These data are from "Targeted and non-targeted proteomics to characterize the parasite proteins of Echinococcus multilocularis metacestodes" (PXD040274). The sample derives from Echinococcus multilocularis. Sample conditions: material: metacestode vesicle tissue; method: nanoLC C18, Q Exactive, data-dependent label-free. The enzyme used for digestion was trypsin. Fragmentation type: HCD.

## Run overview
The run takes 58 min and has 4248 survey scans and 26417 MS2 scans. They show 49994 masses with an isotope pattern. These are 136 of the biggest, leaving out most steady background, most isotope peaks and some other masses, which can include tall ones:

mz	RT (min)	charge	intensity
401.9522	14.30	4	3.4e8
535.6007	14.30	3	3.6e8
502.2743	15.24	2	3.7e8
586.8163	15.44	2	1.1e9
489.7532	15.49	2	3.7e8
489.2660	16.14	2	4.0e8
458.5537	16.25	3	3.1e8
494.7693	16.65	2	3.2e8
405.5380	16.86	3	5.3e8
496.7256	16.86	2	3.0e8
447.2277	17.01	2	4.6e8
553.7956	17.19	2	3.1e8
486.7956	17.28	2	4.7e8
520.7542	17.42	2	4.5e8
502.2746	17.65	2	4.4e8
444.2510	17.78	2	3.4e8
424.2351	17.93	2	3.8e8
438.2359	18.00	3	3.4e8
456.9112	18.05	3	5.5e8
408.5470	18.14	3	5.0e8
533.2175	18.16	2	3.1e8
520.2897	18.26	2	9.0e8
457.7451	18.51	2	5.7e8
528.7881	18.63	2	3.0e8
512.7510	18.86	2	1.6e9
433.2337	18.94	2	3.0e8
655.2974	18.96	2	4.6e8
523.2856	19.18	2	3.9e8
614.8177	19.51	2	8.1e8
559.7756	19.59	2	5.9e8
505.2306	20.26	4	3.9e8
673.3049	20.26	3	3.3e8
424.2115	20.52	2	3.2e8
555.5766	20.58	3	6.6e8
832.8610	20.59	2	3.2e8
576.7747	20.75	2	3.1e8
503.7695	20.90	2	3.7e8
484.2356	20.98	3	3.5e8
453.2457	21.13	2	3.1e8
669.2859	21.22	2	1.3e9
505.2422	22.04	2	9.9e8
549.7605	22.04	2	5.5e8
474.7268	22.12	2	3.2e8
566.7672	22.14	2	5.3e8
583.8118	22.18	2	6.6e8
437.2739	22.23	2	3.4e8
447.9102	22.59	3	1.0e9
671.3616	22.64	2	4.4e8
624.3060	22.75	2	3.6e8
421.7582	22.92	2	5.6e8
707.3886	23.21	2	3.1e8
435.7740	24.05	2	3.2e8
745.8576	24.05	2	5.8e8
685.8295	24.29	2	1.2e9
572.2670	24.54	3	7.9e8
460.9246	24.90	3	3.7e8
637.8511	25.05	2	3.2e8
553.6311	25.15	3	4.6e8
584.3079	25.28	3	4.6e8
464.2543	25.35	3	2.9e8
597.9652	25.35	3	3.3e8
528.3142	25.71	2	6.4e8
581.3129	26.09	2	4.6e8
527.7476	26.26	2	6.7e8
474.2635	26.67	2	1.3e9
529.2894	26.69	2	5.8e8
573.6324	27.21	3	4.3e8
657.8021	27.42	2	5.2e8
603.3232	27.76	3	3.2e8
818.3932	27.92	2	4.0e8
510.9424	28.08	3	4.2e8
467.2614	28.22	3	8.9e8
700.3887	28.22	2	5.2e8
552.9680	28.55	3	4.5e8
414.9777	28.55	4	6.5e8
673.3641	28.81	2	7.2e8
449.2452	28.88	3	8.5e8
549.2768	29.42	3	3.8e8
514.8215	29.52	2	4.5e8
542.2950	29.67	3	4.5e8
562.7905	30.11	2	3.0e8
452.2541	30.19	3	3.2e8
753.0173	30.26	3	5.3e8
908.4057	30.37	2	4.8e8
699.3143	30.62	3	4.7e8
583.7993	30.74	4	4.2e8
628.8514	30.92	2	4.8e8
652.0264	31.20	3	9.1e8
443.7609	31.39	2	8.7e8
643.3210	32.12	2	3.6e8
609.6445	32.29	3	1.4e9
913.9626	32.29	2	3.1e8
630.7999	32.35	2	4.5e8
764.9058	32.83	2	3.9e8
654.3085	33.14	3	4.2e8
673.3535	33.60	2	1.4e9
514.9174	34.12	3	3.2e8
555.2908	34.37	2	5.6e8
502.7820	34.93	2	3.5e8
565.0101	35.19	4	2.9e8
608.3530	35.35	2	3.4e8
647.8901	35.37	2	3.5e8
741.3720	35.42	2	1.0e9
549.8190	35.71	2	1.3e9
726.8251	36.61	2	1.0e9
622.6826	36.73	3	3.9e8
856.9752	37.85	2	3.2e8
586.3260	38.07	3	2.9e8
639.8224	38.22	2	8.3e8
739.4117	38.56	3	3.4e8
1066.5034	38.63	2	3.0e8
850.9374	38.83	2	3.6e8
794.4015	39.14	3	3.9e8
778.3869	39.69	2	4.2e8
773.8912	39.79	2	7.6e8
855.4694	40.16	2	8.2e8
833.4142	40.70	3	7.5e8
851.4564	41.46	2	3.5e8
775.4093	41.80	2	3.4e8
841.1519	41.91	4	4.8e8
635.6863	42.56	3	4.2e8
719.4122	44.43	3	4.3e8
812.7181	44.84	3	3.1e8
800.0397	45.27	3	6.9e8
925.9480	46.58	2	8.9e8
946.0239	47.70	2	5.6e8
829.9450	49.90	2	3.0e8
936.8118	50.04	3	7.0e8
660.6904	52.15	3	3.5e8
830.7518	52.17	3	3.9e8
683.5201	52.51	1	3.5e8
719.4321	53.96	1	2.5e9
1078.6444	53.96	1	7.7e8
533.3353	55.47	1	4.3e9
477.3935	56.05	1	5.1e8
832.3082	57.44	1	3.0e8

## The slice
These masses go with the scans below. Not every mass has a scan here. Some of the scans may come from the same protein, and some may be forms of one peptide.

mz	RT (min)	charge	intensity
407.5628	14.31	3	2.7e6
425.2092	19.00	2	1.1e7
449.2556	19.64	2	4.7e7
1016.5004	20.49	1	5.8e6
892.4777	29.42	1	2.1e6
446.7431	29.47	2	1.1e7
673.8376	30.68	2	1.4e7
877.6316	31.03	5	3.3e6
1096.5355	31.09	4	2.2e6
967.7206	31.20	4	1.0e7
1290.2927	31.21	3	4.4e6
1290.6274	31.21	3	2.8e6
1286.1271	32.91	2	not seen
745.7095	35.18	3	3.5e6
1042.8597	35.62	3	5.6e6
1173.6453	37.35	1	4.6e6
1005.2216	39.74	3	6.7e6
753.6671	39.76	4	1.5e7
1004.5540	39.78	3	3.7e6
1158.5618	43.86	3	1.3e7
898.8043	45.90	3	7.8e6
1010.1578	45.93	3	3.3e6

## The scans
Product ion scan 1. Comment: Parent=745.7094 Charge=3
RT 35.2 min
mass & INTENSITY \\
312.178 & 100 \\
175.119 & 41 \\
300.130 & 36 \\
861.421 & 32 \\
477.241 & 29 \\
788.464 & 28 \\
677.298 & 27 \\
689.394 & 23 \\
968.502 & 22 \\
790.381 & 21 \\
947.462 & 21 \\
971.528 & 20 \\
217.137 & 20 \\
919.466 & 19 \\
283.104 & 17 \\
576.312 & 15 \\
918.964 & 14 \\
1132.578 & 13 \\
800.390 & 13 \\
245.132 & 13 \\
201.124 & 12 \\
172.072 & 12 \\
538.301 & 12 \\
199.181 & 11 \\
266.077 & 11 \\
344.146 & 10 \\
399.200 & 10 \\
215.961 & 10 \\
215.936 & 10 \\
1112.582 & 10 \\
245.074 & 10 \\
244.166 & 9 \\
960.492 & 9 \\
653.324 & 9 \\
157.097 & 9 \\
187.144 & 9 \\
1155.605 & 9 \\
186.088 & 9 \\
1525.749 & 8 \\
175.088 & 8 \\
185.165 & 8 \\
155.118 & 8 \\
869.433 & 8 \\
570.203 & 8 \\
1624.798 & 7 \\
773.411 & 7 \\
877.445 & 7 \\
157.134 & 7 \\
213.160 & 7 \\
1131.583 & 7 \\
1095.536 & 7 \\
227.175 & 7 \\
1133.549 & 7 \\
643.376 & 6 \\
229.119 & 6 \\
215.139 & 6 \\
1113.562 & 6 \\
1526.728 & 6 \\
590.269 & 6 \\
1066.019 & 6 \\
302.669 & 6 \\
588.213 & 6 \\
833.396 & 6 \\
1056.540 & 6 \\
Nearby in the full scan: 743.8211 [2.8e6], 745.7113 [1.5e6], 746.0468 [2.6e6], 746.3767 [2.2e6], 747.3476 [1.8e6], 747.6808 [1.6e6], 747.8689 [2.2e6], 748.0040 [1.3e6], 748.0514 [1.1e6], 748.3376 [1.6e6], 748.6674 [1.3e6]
Best hit: NGQVVVRPMMYVALSYDHR
Assignment confidence: 99%
Source protein: Dihydrolipoyllysine-residue succinyltransferase component of 2-oxoglutarate dehydrogenase complex, mitochondrial (EmuJ_000851500, A0A068YCB5)
Annotated peaks: 312.178: y2, 175.119: y1, 300.130: b3, 861.421: y7, 677.298: y5, 968.502: y16 2+, 790.381: y6, 919.466: y15 2+ 13C, 283.104: b3-NH3, 918.964: y15 2+, 201.124: internal LS, 172.072: b2, 399.200: b4, 1112.582: b10, 960.492: y8, 186.088: internal GQ, 869.433: y14 2+, 1095.536: b10-NH3, 590.269: y4

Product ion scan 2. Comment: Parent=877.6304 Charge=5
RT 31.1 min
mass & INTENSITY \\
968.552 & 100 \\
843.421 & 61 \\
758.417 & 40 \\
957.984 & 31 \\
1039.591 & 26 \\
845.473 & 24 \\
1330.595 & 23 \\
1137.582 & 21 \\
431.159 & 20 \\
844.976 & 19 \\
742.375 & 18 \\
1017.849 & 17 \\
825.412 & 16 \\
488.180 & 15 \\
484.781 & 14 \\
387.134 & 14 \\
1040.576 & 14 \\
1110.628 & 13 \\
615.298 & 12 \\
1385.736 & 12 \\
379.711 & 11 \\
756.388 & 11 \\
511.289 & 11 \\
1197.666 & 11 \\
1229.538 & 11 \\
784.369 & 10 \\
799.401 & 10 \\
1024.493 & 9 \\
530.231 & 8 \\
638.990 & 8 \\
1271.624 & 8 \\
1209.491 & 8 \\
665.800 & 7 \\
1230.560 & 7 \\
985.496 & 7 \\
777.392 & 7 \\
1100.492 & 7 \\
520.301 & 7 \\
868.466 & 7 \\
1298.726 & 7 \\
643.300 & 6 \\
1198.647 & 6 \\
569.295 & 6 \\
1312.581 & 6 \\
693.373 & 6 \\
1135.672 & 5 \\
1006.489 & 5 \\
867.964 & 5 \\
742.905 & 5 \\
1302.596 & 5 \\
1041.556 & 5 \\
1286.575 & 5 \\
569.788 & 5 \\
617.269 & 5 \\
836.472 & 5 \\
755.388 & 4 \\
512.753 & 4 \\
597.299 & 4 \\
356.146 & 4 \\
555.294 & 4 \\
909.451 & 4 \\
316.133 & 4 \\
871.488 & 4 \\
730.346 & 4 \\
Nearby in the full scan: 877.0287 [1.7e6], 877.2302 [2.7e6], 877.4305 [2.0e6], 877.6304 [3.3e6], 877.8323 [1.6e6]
Best hit: IDEREVTPC[Carbamidomethyl]ETPPSTKPEESALPMSDVSTSAAPLPTEQKR via the M+3 peak
Assignment confidence: 90%
Source protein: Dihydrolipoyllysine-residue succinyltransferase component of 2-oxoglutarate dehydrogenase complex, mitochondrial (EmuJ_000851500, A0A068YCB5)
Annotated peaks: 968.552: y8, 843.421: b7, 758.417: y6, 957.984: y18 2+, 1039.591: y9, 1330.595: b11, 431.159: internal PMSD, 742.375: b6, 1017.849: y29 3+, 825.412: b7-H2O, 488.180: internal TPC[Carbamidomethyl]E, 484.781: y8 2+, 387.134: internal PC[Carbamidomethyl]E, 1110.628: y10, 1385.736: y13, 379.711: y6 2+, 511.289: y9-H2O 2+, 1197.666: y11, 1229.538: b10, 530.231: internal PMSDV, 638.990: y18 3+, 665.800: b11 2+, 985.496: y28 3+, 520.301: y9 2+, 643.300: b5, 1312.581: b11-H2O, 693.373: y13 2+, 742.905: y14 2+, 1302.596: a11, 356.146: internal PEE, 909.451: y17 2+, 316.133: internal PMS

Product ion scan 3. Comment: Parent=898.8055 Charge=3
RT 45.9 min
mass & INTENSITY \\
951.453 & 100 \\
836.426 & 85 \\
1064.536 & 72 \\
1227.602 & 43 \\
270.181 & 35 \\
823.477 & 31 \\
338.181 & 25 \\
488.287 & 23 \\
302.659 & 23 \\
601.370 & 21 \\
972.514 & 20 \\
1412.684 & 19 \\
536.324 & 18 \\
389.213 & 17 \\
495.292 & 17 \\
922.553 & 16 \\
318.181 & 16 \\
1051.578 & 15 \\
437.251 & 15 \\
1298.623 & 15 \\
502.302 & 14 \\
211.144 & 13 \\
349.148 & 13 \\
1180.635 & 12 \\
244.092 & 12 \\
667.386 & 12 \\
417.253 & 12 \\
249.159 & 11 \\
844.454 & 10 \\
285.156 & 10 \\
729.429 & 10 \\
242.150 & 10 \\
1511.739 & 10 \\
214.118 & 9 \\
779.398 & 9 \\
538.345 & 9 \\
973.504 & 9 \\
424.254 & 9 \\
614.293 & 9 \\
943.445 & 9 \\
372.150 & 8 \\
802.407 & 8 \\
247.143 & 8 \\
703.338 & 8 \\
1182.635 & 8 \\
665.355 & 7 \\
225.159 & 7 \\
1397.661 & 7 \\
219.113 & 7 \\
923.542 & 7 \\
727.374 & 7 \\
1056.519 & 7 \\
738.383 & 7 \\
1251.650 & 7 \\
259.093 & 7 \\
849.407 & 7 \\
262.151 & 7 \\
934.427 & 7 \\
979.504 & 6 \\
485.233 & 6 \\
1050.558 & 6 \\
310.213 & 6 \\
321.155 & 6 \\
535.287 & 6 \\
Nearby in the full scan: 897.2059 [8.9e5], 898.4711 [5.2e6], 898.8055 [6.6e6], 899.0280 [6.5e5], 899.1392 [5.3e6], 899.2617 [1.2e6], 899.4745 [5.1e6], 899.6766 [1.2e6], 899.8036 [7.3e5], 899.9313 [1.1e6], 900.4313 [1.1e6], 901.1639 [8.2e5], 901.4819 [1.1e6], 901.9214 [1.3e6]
Best hit: AVVFALQDQPIVNAYIDGNEVVYR via the M+1 peak
Assignment confidence: 99%
Source protein: Dihydrolipoyllysine-residue succinyltransferase component of 2-oxoglutarate dehydrogenase complex, mitochondrial (EmuJ_000851500, A0A068YCB5)
Annotated peaks: 951.453: y8, 836.426: y7, 1064.536: y9, 1227.602: y10, 270.181: b3, 338.181: y2, 488.287: b5, 601.370: b6, 972.514: b9, 1412.684: y12, 536.324: y4, 495.292: internal PIVNA, 318.181: internal VFA, 437.251: y3, 1298.623: y11, 211.144: internal PI, 349.148: internal NAY, 244.092: internal QD, 417.253: b4, 844.454: b8, 285.156: internal VNA, 729.429: b7, 242.150: internal LQ, 1511.739: y13, 214.118: internal VN, 779.398: y6, 424.254: internal PIVN, 372.150: internal QDQ, 247.143: internal VF, 665.355: y5, 219.113: internal FA, 934.427: y8-NH3, 485.233: internal LQDQ, 310.213: internal PIV, 321.155: y2-NH3

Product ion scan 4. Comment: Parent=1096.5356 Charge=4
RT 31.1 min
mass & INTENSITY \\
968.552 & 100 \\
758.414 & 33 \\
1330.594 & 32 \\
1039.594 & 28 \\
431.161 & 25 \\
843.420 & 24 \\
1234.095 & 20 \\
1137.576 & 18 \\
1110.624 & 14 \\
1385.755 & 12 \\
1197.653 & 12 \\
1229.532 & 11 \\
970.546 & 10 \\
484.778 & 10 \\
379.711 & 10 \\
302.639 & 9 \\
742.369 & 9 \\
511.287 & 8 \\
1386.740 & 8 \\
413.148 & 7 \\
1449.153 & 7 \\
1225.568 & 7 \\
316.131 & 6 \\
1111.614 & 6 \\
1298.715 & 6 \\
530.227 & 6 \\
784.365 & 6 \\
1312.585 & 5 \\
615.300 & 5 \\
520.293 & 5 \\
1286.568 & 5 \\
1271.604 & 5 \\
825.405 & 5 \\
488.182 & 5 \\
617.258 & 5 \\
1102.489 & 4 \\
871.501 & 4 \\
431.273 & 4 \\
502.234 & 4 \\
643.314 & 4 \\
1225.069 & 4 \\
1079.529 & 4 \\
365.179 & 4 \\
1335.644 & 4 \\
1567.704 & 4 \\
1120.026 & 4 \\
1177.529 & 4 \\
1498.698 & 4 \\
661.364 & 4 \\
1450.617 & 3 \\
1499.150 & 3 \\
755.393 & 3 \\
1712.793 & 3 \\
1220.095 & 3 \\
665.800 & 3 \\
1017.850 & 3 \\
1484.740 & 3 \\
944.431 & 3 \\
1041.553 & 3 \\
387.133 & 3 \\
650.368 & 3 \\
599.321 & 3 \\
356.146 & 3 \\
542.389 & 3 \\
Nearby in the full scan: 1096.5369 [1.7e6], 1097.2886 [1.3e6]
Best hit: IDEREVTPC[Carbamidomethyl]ETPPSTKPEESALPMSDVSTSAAPLPTEQKR via the M+2 peak
Assignment confidence: 90%
Source protein: Dihydrolipoyllysine-residue succinyltransferase component of 2-oxoglutarate dehydrogenase complex, mitochondrial (EmuJ_000851500, A0A068YCB5)
Annotated peaks: 968.552: y8, 758.414: y6, 1330.594: b11, 1039.594: y9, 431.161: internal PMSD, 843.420: b7, 1234.095: b22 2+, 1110.624: y10, 1385.755: y13, 1197.653: y11, 1229.532: b10, 484.778: y8 2+, 379.711: y6 2+, 742.369: b6, 511.287: y9-H2O 2+, 1449.153: b26 2+, 1225.568: b22-NH3 2+, 316.131: internal PMS, 1298.715: y12, 530.227: internal PMSDV, 1312.585: b11-H2O, 520.293: y9 2+, 825.405: b7-H2O, 488.182: internal TPC[Carbamidomethyl]E, 617.258: internal PMSDVS, 871.501: y7, 431.273: y3, 643.314: b5, 1225.069: b22-H2O 2+, 1177.529: b21 2+, 1498.698: b27 2+, 661.364: y5, 1712.793: b15, 665.800: b11 2+, 1017.850: y29 3+, 387.133: internal PC[Carbamidomethyl]E, 356.146: internal PEE

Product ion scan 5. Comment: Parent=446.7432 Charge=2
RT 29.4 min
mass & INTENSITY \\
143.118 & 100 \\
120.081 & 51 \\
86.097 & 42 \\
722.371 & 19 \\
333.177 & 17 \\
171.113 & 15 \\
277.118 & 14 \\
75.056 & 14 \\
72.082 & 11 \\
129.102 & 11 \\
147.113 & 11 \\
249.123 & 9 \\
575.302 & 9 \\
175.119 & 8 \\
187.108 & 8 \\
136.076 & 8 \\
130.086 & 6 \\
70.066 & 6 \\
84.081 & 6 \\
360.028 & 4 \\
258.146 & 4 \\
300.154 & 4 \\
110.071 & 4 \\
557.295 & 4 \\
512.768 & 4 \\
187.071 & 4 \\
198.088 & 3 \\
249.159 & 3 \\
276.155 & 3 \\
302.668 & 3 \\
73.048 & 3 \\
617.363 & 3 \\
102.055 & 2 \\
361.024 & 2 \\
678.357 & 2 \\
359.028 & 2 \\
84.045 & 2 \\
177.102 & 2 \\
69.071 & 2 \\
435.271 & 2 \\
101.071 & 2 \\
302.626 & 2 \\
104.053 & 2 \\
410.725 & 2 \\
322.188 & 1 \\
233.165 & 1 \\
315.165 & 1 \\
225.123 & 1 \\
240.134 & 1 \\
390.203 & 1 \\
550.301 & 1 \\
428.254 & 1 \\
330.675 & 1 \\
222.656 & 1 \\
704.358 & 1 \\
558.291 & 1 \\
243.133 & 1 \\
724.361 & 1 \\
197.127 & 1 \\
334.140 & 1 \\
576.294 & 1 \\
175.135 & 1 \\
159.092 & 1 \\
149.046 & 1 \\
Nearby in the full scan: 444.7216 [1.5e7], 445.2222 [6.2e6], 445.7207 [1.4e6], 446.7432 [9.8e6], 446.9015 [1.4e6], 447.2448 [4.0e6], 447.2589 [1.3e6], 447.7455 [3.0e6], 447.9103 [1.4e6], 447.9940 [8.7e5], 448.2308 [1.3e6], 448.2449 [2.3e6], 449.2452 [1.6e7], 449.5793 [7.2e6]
Best hit: GIFELGEK
Assignment confidence: 99%
Source protein: Dihydrolipoyllysine-residue succinyltransferase component of 2-oxoglutarate dehydrogenase complex, mitochondrial (EmuJ_000851500, A0A068YCB5)
Annotated peaks: 143.118: a2, 120.081: imm F, 86.097: imm L/I, 722.371: y6, 333.177: y3, 171.113: b2, 277.118: internal FE, 129.102: y1-H2O, 147.113: y1, 249.123: internal FE-CO, 575.302: y5, 130.086: y1-NH3, 84.081: imm K-NH3, 258.146: y2-H2O, 300.154: internal ELG, 557.295: y5-H2O, 187.071: internal GE, 276.155: y2, 102.055: imm E, 84.045: imm E-H2O, 315.165: y3-H2O, 225.123: internal EL-H2O, 390.203: internal IFE, 428.254: y4-H2O, 704.358: y6-H2O, 243.133: internal EL

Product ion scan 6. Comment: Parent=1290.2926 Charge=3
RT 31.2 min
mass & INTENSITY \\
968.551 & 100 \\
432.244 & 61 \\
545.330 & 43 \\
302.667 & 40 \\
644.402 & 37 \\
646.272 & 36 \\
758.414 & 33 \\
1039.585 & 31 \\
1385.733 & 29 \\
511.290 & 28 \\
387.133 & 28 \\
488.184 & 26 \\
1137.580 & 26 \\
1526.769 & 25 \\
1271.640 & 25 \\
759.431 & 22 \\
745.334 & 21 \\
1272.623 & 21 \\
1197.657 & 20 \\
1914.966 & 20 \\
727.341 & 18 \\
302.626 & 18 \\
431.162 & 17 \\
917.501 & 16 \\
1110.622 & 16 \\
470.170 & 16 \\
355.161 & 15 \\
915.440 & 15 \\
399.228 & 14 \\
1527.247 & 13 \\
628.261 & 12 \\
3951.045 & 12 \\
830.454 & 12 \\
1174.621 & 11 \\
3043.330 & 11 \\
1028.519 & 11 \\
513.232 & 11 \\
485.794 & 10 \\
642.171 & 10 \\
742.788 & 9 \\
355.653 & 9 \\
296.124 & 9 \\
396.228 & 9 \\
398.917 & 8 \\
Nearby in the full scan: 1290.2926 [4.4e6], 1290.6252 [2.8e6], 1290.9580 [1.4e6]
Best hit: EVTPC[Carbamidomethyl]ETPPSTKPEESALPMSDVSTSAAPLPTEQKR via the M+1 peak
Assignment confidence: 60%
Source protein: Dihydrolipoyllysine-residue succinyltransferase component of 2-oxoglutarate dehydrogenase complex, mitochondrial (EmuJ_000851500, A0A068YCB5), if the peptide is right
Annotated peaks: 968.551: y8, 758.414: y6, 1039.585: y9, 1385.733: y13, 511.290: y9-H2O 2+, 387.133: internal PC[Carbamidomethyl]E, 1197.657: y11, 1914.966: y18, 1110.622: y10

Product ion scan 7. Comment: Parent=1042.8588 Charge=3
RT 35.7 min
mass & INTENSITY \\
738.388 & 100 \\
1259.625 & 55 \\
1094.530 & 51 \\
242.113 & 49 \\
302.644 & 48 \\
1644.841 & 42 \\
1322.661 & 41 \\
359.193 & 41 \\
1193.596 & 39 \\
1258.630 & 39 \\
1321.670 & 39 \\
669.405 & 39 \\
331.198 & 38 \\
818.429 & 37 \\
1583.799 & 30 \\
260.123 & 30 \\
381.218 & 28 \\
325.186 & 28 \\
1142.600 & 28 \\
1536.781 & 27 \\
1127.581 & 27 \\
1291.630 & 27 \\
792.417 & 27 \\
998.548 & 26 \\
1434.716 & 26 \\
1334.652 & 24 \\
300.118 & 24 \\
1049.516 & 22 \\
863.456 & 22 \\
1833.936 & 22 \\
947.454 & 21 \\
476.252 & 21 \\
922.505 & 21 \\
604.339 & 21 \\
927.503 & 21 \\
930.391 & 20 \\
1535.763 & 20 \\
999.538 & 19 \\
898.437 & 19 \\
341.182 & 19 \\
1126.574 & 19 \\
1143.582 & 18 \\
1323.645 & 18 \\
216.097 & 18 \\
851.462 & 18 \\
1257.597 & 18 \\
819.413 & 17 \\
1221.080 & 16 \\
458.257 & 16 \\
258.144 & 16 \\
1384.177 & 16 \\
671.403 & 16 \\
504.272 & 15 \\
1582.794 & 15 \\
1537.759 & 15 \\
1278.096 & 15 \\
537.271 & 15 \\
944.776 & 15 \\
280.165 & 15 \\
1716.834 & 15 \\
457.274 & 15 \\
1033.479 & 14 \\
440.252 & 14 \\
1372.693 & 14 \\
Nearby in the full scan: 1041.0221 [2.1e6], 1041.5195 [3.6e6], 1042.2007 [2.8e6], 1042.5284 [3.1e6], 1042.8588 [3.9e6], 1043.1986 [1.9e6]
Best hit: unknown

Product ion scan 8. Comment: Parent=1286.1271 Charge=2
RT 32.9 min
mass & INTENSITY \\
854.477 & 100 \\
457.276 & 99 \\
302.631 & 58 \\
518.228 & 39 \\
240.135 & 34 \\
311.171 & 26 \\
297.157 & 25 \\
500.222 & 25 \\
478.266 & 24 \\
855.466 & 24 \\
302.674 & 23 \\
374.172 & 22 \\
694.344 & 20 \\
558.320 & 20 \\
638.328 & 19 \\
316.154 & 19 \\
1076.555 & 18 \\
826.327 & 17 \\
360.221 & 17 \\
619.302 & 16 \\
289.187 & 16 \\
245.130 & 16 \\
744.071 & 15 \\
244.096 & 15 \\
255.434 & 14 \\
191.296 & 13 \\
Best hit: not identified

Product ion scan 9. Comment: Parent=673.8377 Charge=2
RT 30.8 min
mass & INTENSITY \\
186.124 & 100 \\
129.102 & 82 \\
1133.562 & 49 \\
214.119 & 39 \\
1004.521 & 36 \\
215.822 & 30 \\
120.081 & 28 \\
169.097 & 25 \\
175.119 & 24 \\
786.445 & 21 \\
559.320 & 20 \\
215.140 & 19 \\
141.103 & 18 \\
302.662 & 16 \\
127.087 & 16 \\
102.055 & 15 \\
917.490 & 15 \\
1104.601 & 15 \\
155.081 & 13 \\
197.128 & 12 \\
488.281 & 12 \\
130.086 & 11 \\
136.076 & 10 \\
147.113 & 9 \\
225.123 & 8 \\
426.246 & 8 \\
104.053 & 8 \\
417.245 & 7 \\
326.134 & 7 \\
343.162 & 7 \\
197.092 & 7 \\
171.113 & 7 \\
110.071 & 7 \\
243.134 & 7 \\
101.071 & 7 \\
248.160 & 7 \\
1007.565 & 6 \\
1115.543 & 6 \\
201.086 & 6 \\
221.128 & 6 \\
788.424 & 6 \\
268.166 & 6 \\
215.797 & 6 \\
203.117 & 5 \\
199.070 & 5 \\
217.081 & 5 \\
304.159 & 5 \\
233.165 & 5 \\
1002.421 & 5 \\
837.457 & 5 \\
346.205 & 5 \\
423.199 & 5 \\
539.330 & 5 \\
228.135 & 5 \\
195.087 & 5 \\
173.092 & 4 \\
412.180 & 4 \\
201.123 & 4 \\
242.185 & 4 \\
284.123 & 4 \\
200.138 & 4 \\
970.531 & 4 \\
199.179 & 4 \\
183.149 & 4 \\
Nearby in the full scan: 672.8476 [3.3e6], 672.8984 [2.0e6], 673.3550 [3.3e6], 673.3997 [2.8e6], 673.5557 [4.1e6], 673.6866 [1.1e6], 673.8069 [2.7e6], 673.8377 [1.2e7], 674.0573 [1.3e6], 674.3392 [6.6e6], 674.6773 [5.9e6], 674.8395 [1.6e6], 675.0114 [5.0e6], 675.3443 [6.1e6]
Best hit: NVESMNLAAIER
Assignment confidence: 99%
Source protein: Dihydrolipoyllysine-residue succinyltransferase component of 2-oxoglutarate dehydrogenase complex, mitochondrial (EmuJ_000851500, A0A068YCB5)
Annotated peaks: 186.124: a2, 1133.562: y10, 214.119: b2, 1004.521: y9, 175.119: y1, 786.445: y7, 559.320: y5, 215.140: internal IE-CO, 102.055: imm E, 917.490: y8, 488.281: y4, 225.123: internal IE-H2O, 104.053: imm M, 417.245: y3, 326.134: b3-NH3, 343.162: b3, 197.092: b2-NH3, 243.134: internal IE, 1115.543: y10-H2O, 199.070: internal ES-H2O, 217.081: internal ES, 304.159: y2, 228.135: internal NL, 412.180: b4-H2O, 200.138: internal NL-CO

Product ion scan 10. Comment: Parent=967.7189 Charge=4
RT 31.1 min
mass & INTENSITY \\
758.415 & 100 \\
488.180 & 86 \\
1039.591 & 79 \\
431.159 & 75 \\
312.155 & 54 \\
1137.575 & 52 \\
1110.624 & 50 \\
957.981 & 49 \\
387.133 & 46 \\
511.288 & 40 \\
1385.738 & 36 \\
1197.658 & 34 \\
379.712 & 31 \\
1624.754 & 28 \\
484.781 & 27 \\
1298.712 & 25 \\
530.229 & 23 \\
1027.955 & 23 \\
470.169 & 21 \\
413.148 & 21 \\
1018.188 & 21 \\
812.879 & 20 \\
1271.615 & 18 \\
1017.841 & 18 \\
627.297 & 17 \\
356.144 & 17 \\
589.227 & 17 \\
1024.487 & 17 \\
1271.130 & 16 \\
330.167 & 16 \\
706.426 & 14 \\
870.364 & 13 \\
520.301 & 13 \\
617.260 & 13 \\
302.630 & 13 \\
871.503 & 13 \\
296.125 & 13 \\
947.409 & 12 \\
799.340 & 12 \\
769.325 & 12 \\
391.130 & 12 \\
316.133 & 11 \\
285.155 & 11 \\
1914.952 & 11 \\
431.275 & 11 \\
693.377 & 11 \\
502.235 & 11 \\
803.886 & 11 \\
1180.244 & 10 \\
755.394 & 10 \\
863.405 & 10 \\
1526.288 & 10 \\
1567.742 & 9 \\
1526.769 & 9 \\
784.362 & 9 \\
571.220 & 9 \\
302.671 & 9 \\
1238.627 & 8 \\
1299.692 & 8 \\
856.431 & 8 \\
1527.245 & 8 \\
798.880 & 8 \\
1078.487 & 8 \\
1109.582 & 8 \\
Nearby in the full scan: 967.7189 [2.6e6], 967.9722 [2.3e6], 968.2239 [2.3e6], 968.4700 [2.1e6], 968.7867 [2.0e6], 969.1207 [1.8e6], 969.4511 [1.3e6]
Best hit: EVTPC[Carbamidomethyl]ETPPSTKPEESALPMSDVSTSAAPLPTEQKR
Assignment confidence: 90%
Source protein: Dihydrolipoyllysine-residue succinyltransferase component of 2-oxoglutarate dehydrogenase complex, mitochondrial (EmuJ_000851500, A0A068YCB5)
Annotated peaks: 758.415: y6, 488.180: internal TPC[Carbamidomethyl]E, 1039.591: y9, 431.159: internal PMSD, 312.155: b3-H2O, 1110.624: y10, 957.981: y18 2+, 387.133: internal PC[Carbamidomethyl]E, 511.288: y9-H2O 2+, 1385.738: y13, 1197.658: y11, 379.712: y6 2+, 484.781: y8 2+, 1298.712: y12, 530.229: internal PMSDV, 1017.841: y29 3+, 627.297: internal PEESAL, 356.144: internal PEE, 1271.130: y24 2+, 330.167: b3, 520.301: y9 2+, 617.260: internal PMSDVS, 871.503: y7, 799.340: b7-H2O, 391.130: internal C[Carbamidomethyl]ET, 316.133: internal PMS, 1914.952: y18, 431.275: y3, 693.377: y13 2+, 1180.244: y33 3+, 1526.288: y29 2+

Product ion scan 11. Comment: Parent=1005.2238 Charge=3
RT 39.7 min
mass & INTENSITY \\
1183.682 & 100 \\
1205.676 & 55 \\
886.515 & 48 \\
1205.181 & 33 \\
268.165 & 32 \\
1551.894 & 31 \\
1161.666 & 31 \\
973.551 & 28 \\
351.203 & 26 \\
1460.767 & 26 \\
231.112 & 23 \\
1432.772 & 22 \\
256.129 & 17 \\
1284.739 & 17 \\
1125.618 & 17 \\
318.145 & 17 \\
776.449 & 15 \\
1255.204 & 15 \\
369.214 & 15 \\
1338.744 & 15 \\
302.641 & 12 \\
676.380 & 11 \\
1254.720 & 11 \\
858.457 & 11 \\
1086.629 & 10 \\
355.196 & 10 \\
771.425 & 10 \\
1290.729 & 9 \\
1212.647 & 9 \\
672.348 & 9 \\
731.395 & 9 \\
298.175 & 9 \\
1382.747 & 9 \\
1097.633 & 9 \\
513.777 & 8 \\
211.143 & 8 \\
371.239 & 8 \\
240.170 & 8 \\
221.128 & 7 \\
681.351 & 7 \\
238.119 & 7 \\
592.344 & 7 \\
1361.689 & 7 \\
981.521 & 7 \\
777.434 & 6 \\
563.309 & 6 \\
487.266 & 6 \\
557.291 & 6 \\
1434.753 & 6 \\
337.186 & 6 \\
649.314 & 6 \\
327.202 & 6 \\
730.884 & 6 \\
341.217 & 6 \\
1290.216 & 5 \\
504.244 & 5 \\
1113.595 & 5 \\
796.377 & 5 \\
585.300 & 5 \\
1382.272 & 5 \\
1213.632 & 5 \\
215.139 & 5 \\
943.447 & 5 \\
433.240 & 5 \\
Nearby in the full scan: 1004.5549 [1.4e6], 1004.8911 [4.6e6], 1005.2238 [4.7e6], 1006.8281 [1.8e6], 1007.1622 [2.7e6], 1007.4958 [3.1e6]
Best hit: FTSPAVSPPRPSHVPGLTPLSPISAFPVR via the M+2 peak
Assignment confidence: 99%
Source protein: Dihydrolipoyllysine-residue succinyltransferase component of 2-oxoglutarate dehydrogenase complex, mitochondrial (EmuJ_000851500, A0A068YCB5)
Annotated peaks: 1183.682: y11, 1205.676: y23 2+ 13C, 886.515: y8, 1205.181: y23 2+, 268.165: internal PAV, 1551.894: y15, 1161.666: y22 2+, 973.551: y9, 1460.767: b14, 231.112: b2-H2O, 1432.772: y28 2+, 256.129: internal SPA, 1284.739: y12, 318.145: b3-H2O, 776.449: y15 2+, 369.214: internal PGLT, 1338.744: y26 2+, 676.380: y6, 1254.720: y24 2+, 1086.629: y10, 355.196: internal SPAV, 672.348: b7-H2O, 298.175: internal PLS, 211.143: internal PL, 371.239: y3, 221.128: a2, 681.351: b13 2+, 238.119: internal SPA-H2O, 592.344: y11 2+, 1361.689: b13, 730.884: b14 2+, 1290.216: y25 2+, 504.244: b5, 585.300: b6-H2O, 1382.272: y27 2+, 215.139: internal LT

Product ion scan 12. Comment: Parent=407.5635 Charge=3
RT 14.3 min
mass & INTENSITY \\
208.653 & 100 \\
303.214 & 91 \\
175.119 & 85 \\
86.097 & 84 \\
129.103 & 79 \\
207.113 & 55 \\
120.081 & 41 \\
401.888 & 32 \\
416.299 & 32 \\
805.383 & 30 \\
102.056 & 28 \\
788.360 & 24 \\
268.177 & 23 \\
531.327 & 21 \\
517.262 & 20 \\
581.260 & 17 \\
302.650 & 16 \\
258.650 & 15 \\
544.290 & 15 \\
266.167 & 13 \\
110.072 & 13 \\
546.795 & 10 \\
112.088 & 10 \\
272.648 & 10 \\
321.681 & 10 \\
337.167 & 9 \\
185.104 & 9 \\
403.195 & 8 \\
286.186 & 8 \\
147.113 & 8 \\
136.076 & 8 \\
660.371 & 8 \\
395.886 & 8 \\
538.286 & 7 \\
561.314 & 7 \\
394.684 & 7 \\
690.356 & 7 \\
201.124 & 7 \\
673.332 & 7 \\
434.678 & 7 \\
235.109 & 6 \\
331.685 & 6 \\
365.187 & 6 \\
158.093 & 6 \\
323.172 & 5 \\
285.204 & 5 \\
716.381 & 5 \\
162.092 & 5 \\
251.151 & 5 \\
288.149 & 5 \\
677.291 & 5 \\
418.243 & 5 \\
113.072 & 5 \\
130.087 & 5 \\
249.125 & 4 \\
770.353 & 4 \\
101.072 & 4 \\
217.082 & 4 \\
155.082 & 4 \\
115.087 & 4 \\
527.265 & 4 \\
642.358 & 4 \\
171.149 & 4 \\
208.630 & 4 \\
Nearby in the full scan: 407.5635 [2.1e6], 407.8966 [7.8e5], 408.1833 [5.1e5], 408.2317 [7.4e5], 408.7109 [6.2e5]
Best hit: unassigned

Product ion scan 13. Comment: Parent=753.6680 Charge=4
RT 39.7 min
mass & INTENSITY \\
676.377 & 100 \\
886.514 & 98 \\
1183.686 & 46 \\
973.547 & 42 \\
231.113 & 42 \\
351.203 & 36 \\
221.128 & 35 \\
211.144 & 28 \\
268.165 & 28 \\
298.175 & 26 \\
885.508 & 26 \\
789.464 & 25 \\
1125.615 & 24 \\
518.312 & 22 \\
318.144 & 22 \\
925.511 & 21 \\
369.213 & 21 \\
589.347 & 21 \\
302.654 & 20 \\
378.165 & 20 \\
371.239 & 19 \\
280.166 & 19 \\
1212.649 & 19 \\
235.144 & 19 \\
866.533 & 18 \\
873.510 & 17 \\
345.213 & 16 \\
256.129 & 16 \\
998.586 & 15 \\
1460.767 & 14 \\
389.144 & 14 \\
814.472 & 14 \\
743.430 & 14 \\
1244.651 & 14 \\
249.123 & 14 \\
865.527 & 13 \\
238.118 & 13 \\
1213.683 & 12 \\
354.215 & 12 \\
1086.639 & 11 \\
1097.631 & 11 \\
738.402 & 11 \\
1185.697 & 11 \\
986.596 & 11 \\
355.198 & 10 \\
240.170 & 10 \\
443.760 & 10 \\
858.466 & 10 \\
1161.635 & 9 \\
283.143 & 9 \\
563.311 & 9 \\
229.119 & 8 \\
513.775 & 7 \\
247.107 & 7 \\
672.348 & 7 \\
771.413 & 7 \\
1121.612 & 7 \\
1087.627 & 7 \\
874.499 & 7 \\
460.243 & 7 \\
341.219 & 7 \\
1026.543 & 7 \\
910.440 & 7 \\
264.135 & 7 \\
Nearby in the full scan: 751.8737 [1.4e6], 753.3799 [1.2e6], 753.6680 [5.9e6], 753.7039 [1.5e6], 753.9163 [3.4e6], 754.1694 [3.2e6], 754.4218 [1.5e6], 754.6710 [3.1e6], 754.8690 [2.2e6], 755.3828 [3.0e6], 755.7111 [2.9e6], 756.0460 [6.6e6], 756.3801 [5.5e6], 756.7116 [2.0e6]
Best hit: FTSPAVSPPRPSHVPGLTPLSPISAFPVR
Assignment confidence: 90%
Source protein: Dihydrolipoyllysine-residue succinyltransferase component of 2-oxoglutarate dehydrogenase complex, mitochondrial (EmuJ_000851500, A0A068YCB5)
Annotated peaks: 676.377: y6, 886.514: y8, 1183.686: y11, 973.547: y9, 231.113: b2-H2O, 221.128: a2, 211.144: internal PL, 268.165: internal PAV, 298.175: internal PLS, 885.508: y17-H2O 2+, 789.464: y7, 518.312: y4, 318.144: b3-H2O, 369.213: internal PGLT, 589.347: y5, 371.239: y3, 280.166: internal PLS-H2O, 256.129: internal SPA, 1460.767: b14, 249.123: b2, 238.118: internal SPA-H2O, 354.215: y3-NH3, 1086.639: y10, 355.198: internal SPAV, 443.760: y8 2+

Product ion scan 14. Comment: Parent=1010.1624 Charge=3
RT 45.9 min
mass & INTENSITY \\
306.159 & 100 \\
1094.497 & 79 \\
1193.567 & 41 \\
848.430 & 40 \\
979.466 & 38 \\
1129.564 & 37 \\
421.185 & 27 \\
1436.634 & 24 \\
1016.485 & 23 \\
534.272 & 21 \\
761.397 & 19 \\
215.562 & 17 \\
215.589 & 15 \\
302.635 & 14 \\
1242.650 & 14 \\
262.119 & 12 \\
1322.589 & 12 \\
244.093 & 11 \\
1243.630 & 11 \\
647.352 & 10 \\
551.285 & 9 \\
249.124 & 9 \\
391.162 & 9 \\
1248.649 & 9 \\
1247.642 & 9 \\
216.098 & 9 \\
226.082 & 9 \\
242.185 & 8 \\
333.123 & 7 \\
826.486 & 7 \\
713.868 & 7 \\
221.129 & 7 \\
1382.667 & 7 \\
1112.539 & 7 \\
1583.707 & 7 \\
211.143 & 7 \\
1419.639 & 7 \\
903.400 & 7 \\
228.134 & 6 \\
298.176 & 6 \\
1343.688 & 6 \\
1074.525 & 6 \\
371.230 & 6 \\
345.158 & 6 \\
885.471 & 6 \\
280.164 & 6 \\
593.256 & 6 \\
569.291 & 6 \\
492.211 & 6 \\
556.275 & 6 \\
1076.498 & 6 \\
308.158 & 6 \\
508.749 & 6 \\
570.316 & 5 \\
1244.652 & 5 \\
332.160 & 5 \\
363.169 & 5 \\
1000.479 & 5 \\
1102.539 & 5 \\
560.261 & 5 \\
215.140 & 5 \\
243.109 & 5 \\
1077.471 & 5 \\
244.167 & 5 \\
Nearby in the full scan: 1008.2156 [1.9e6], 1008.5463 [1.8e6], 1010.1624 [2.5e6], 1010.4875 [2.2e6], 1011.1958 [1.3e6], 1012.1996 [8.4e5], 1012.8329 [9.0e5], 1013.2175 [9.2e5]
Best hit: LKEAQNTC[Carbamidomethyl]AILTTFNEVDMSNLIDMR via the M+1 peak
Assignment confidence: 99%
Source protein: Dihydrolipoyllysine-residue succinyltransferase component of 2-oxoglutarate dehydrogenase complex, mitochondrial (EmuJ_000851500, A0A068YCB5)
Annotated peaks: 306.159: y2, 1094.497: y9, 1193.567: y10, 848.430: y7, 979.466: y8, 1129.564: b10, 421.185: y3, 1436.634: y12, 1016.485: b9, 534.272: y4, 761.397: y6, 1242.650: b11, 262.119: internal FN, 1322.589: y11, 244.093: internal NE, 647.352: y5, 249.124: internal TF, 391.162: internal FNE, 216.098: internal NT, 226.082: internal NE-H2O, 242.185: b2, 333.123: internal TC[Carbamidomethyl]A, 713.868: b13-H2O 2+, 221.129: internal TF-CO, 1112.539: b10-NH3, 1583.707: y13, 1419.639: y12-NH3, 228.134: internal NL, 1343.688: b12, 371.230: b3, 345.158: internal C[Carbamidomethyl]AI, 492.211: internal TFNE, 556.275: b10-H2O 2+, 1076.498: y9-H2O, 508.749: b9 2+, 570.316: b5, 363.169: internal TFN, 215.140: internal LT, 243.109: internal QN, 1077.471: y9-NH3

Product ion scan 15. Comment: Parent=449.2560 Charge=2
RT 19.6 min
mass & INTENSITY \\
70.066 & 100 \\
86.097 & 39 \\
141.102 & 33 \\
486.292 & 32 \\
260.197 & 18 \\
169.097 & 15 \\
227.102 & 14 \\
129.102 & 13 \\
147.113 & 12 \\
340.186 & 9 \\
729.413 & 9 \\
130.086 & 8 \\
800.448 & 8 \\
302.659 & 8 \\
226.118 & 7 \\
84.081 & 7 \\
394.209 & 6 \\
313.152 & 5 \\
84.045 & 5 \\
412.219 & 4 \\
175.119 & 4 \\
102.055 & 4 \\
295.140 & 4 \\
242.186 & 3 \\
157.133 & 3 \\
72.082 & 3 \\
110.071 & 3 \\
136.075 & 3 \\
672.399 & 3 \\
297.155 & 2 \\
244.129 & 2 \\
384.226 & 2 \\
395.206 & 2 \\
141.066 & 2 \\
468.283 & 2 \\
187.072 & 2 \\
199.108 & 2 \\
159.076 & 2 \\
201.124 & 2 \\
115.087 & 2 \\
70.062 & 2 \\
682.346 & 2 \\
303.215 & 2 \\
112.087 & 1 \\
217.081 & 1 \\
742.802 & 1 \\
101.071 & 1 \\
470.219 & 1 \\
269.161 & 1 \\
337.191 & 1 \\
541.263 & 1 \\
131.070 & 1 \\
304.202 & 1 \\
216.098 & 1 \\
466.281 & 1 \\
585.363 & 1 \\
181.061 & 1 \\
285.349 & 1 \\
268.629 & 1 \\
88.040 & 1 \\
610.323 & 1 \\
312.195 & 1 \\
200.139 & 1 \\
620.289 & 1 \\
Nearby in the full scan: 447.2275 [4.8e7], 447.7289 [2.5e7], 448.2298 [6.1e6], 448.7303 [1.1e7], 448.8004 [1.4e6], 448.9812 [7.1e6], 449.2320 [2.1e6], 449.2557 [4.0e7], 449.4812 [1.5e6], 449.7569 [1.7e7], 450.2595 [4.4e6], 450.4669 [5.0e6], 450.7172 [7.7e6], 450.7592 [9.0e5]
Best hit: PAGSVPEIK
Assignment confidence: 90%
Annotated peaks: 70.066: imm P, 86.097: imm L/I, 141.102: a2, 486.292: y4, 260.197: y2, 169.097: b2, 227.102: internal PE, 129.102: y1-H2O, 147.113: y1, 340.186: internal PEI, 729.413: y7, 130.086: y1-NH3, 800.448: y8, 226.118: b3, 84.081: imm K-NH3, 394.209: b5-H2O, 313.152: b4, 84.045: imm E-H2O, 412.219: b5, 102.055: imm E, 295.140: b4-H2O, 242.186: y2-H2O, 72.082: imm V, 672.399: y6, 244.129: internal GSV, 384.226: a5, 468.283: y4-H2O, 199.108: internal PE-CO, 216.098: internal AGS, 585.363: y5

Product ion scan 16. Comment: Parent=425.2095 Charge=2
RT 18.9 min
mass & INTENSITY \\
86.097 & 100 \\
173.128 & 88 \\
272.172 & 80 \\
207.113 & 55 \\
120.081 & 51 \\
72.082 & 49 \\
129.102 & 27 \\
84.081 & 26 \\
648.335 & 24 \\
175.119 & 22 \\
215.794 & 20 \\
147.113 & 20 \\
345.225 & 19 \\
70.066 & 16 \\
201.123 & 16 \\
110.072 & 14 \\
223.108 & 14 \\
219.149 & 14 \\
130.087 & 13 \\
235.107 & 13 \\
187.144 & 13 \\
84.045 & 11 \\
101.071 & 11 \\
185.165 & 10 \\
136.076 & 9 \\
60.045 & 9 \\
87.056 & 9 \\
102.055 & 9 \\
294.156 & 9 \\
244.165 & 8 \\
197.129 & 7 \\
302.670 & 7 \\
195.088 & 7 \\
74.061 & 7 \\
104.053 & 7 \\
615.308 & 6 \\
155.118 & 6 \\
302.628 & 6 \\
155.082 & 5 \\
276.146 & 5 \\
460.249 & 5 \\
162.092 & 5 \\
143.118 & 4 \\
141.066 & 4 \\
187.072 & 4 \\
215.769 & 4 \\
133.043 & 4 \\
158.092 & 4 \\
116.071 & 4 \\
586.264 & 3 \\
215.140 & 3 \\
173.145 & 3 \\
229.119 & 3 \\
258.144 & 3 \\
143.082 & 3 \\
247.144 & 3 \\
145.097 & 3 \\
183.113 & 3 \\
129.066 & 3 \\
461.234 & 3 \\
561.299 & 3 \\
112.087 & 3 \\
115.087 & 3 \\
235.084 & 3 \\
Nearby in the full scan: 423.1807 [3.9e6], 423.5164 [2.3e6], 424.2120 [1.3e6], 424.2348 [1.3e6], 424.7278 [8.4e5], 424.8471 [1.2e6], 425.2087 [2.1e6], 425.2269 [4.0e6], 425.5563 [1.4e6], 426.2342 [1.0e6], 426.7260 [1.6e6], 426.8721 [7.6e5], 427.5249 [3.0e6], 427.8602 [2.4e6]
Best hit: none found

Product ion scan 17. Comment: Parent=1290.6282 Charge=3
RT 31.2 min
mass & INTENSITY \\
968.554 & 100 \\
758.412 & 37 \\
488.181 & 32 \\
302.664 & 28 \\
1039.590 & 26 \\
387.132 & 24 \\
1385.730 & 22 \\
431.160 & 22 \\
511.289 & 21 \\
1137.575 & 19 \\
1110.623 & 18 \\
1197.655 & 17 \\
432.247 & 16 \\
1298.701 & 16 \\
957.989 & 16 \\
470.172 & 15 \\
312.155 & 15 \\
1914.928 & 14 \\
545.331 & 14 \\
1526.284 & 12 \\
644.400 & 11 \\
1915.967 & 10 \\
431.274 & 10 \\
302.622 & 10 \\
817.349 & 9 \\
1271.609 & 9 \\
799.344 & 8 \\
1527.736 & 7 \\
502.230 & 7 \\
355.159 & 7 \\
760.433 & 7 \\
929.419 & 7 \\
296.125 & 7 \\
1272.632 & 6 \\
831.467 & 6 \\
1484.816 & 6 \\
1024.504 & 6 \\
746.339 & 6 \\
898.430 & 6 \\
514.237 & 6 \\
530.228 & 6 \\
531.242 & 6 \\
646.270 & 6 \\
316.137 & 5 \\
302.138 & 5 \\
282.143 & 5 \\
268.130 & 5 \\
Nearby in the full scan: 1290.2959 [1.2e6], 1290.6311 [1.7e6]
Best hit: EVTPC[Carbamidomethyl]ETPPSTKPEESALPMSDVSTSAAPLPTEQKR via the M+2 peak
Assignment confidence: 90%
Source protein: Dihydrolipoyllysine-residue succinyltransferase component of 2-oxoglutarate dehydrogenase complex, mitochondrial (EmuJ_000851500, A0A068YCB5)
Annotated peaks: 968.554: y8, 758.412: y6, 488.181: internal TPC[Carbamidomethyl]E, 1039.590: y9, 387.132: internal PC[Carbamidomethyl]E, 1385.730: y13, 431.160: internal PMSD, 511.289: y9-H2O 2+, 1110.623: y10, 1197.655: y11, 1298.701: y12, 957.989: y18 2+, 312.155: b3-H2O, 1914.928: y18, 1526.284: y29 2+, 431.274: y3, 817.349: b7, 799.344: b7-H2O, 1484.816: y14, 530.228: internal PMSDV, 282.143: internal PPS

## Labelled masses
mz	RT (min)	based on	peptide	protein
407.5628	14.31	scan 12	no label	-
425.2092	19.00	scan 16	no label	-
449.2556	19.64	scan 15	PAGSVPEIK	-
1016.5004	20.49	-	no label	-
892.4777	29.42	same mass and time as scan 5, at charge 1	GIFELGEK	Dihydrolipoyllysine-residue succinyltransferase component of 2-oxoglutarate dehydrogenase complex, mitochondrial (A0A068YCB5)
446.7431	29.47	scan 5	GIFELGEK	Dihydrolipoyllysine-residue succinyltransferase component of 2-oxoglutarate dehydrogenase complex, mitochondrial (A0A068YCB5)
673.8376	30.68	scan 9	NVESMNLAAIER	Dihydrolipoyllysine-residue succinyltransferase component of 2-oxoglutarate dehydrogenase complex, mitochondrial (A0A068YCB5)
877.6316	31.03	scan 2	IDEREVTPC[Carbamidomethyl]ETPPSTKPEESALPMSDVSTSAAPLPTEQKR via the M+3 peak	Dihydrolipoyllysine-residue succinyltransferase component of 2-oxoglutarate dehydrogenase complex, mitochondrial (A0A068YCB5)
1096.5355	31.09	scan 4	IDEREVTPC[Carbamidomethyl]ETPPSTKPEESALPMSDVSTSAAPLPTEQKR via the M+2 peak	Dihydrolipoyllysine-residue succinyltransferase component of 2-oxoglutarate dehydrogenase complex, mitochondrial (A0A068YCB5)
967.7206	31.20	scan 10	EVTPC[Carbamidomethyl]ETPPSTKPEESALPMSDVSTSAAPLPTEQKR	Dihydrolipoyllysine-residue succinyltransferase component of 2-oxoglutarate dehydrogenase complex, mitochondrial (A0A068YCB5)
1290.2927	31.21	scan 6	EVTPC[Carbamidomethyl]ETPPSTKPEESALPMSDVSTSAAPLPTEQKR via the M+1 peak (uncertain)	Dihydrolipoyllysine-residue succinyltransferase component of 2-oxoglutarate dehydrogenase complex, mitochondrial (A0A068YCB5), if the peptide is right
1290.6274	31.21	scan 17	EVTPC[Carbamidomethyl]ETPPSTKPEESALPMSDVSTSAAPLPTEQKR via the M+2 peak	Dihydrolipoyllysine-residue succinyltransferase component of 2-oxoglutarate dehydrogenase complex, mitochondrial (A0A068YCB5)
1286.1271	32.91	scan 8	no label	-
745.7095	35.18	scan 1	NGQVVVRPMMYVALSYDHR	Dihydrolipoyllysine-residue succinyltransferase component of 2-oxoglutarate dehydrogenase complex, mitochondrial (A0A068YCB5)
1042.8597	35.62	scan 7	no label	-
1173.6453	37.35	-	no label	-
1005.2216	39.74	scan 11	FTSPAVSPPRPSHVPGLTPLSPISAFPVR via the M+2 peak	Dihydrolipoyllysine-residue succinyltransferase component of 2-oxoglutarate dehydrogenase complex, mitochondrial (A0A068YCB5)
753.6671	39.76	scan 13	FTSPAVSPPRPSHVPGLTPLSPISAFPVR	Dihydrolipoyllysine-residue succinyltransferase component of 2-oxoglutarate dehydrogenase complex, mitochondrial (A0A068YCB5)
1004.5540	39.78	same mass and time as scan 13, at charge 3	FTSPAVSPPRPSHVPGLTPLSPISAFPVR	Dihydrolipoyllysine-residue succinyltransferase component of 2-oxoglutarate dehydrogenase complex, mitochondrial (A0A068YCB5)
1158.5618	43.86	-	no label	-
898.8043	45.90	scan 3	AVVFALQDQPIVNAYIDGNEVVYR via the M+1 peak	Dihydrolipoyllysine-residue succinyltransferase component of 2-oxoglutarate dehydrogenase complex, mitochondrial (A0A068YCB5)
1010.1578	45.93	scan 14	LKEAQNTC[Carbamidomethyl]AILTTFNEVDMSNLIDMR via the M+1 peak	Dihydrolipoyllysine-residue succinyltransferase component of 2-oxoglutarate dehydrogenase complex, mitochondrial (A0A068YCB5)

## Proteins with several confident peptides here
- Scans 1, 2, 3, 4, 5, 9, 10, 11, 13, 14 and 17: 8 peptides of Dihydrolipoyllysine-residue succinyltransferase component of 2-oxoglutarate dehydrogenase complex, mitochondrial (EmuJ_000851500, A0A068YCB5). These scans cover residues 123-162, 169-197, 217-242, 266-289, 311-330 and 384-402 of its 430 residues. Scan 6 may belong here too.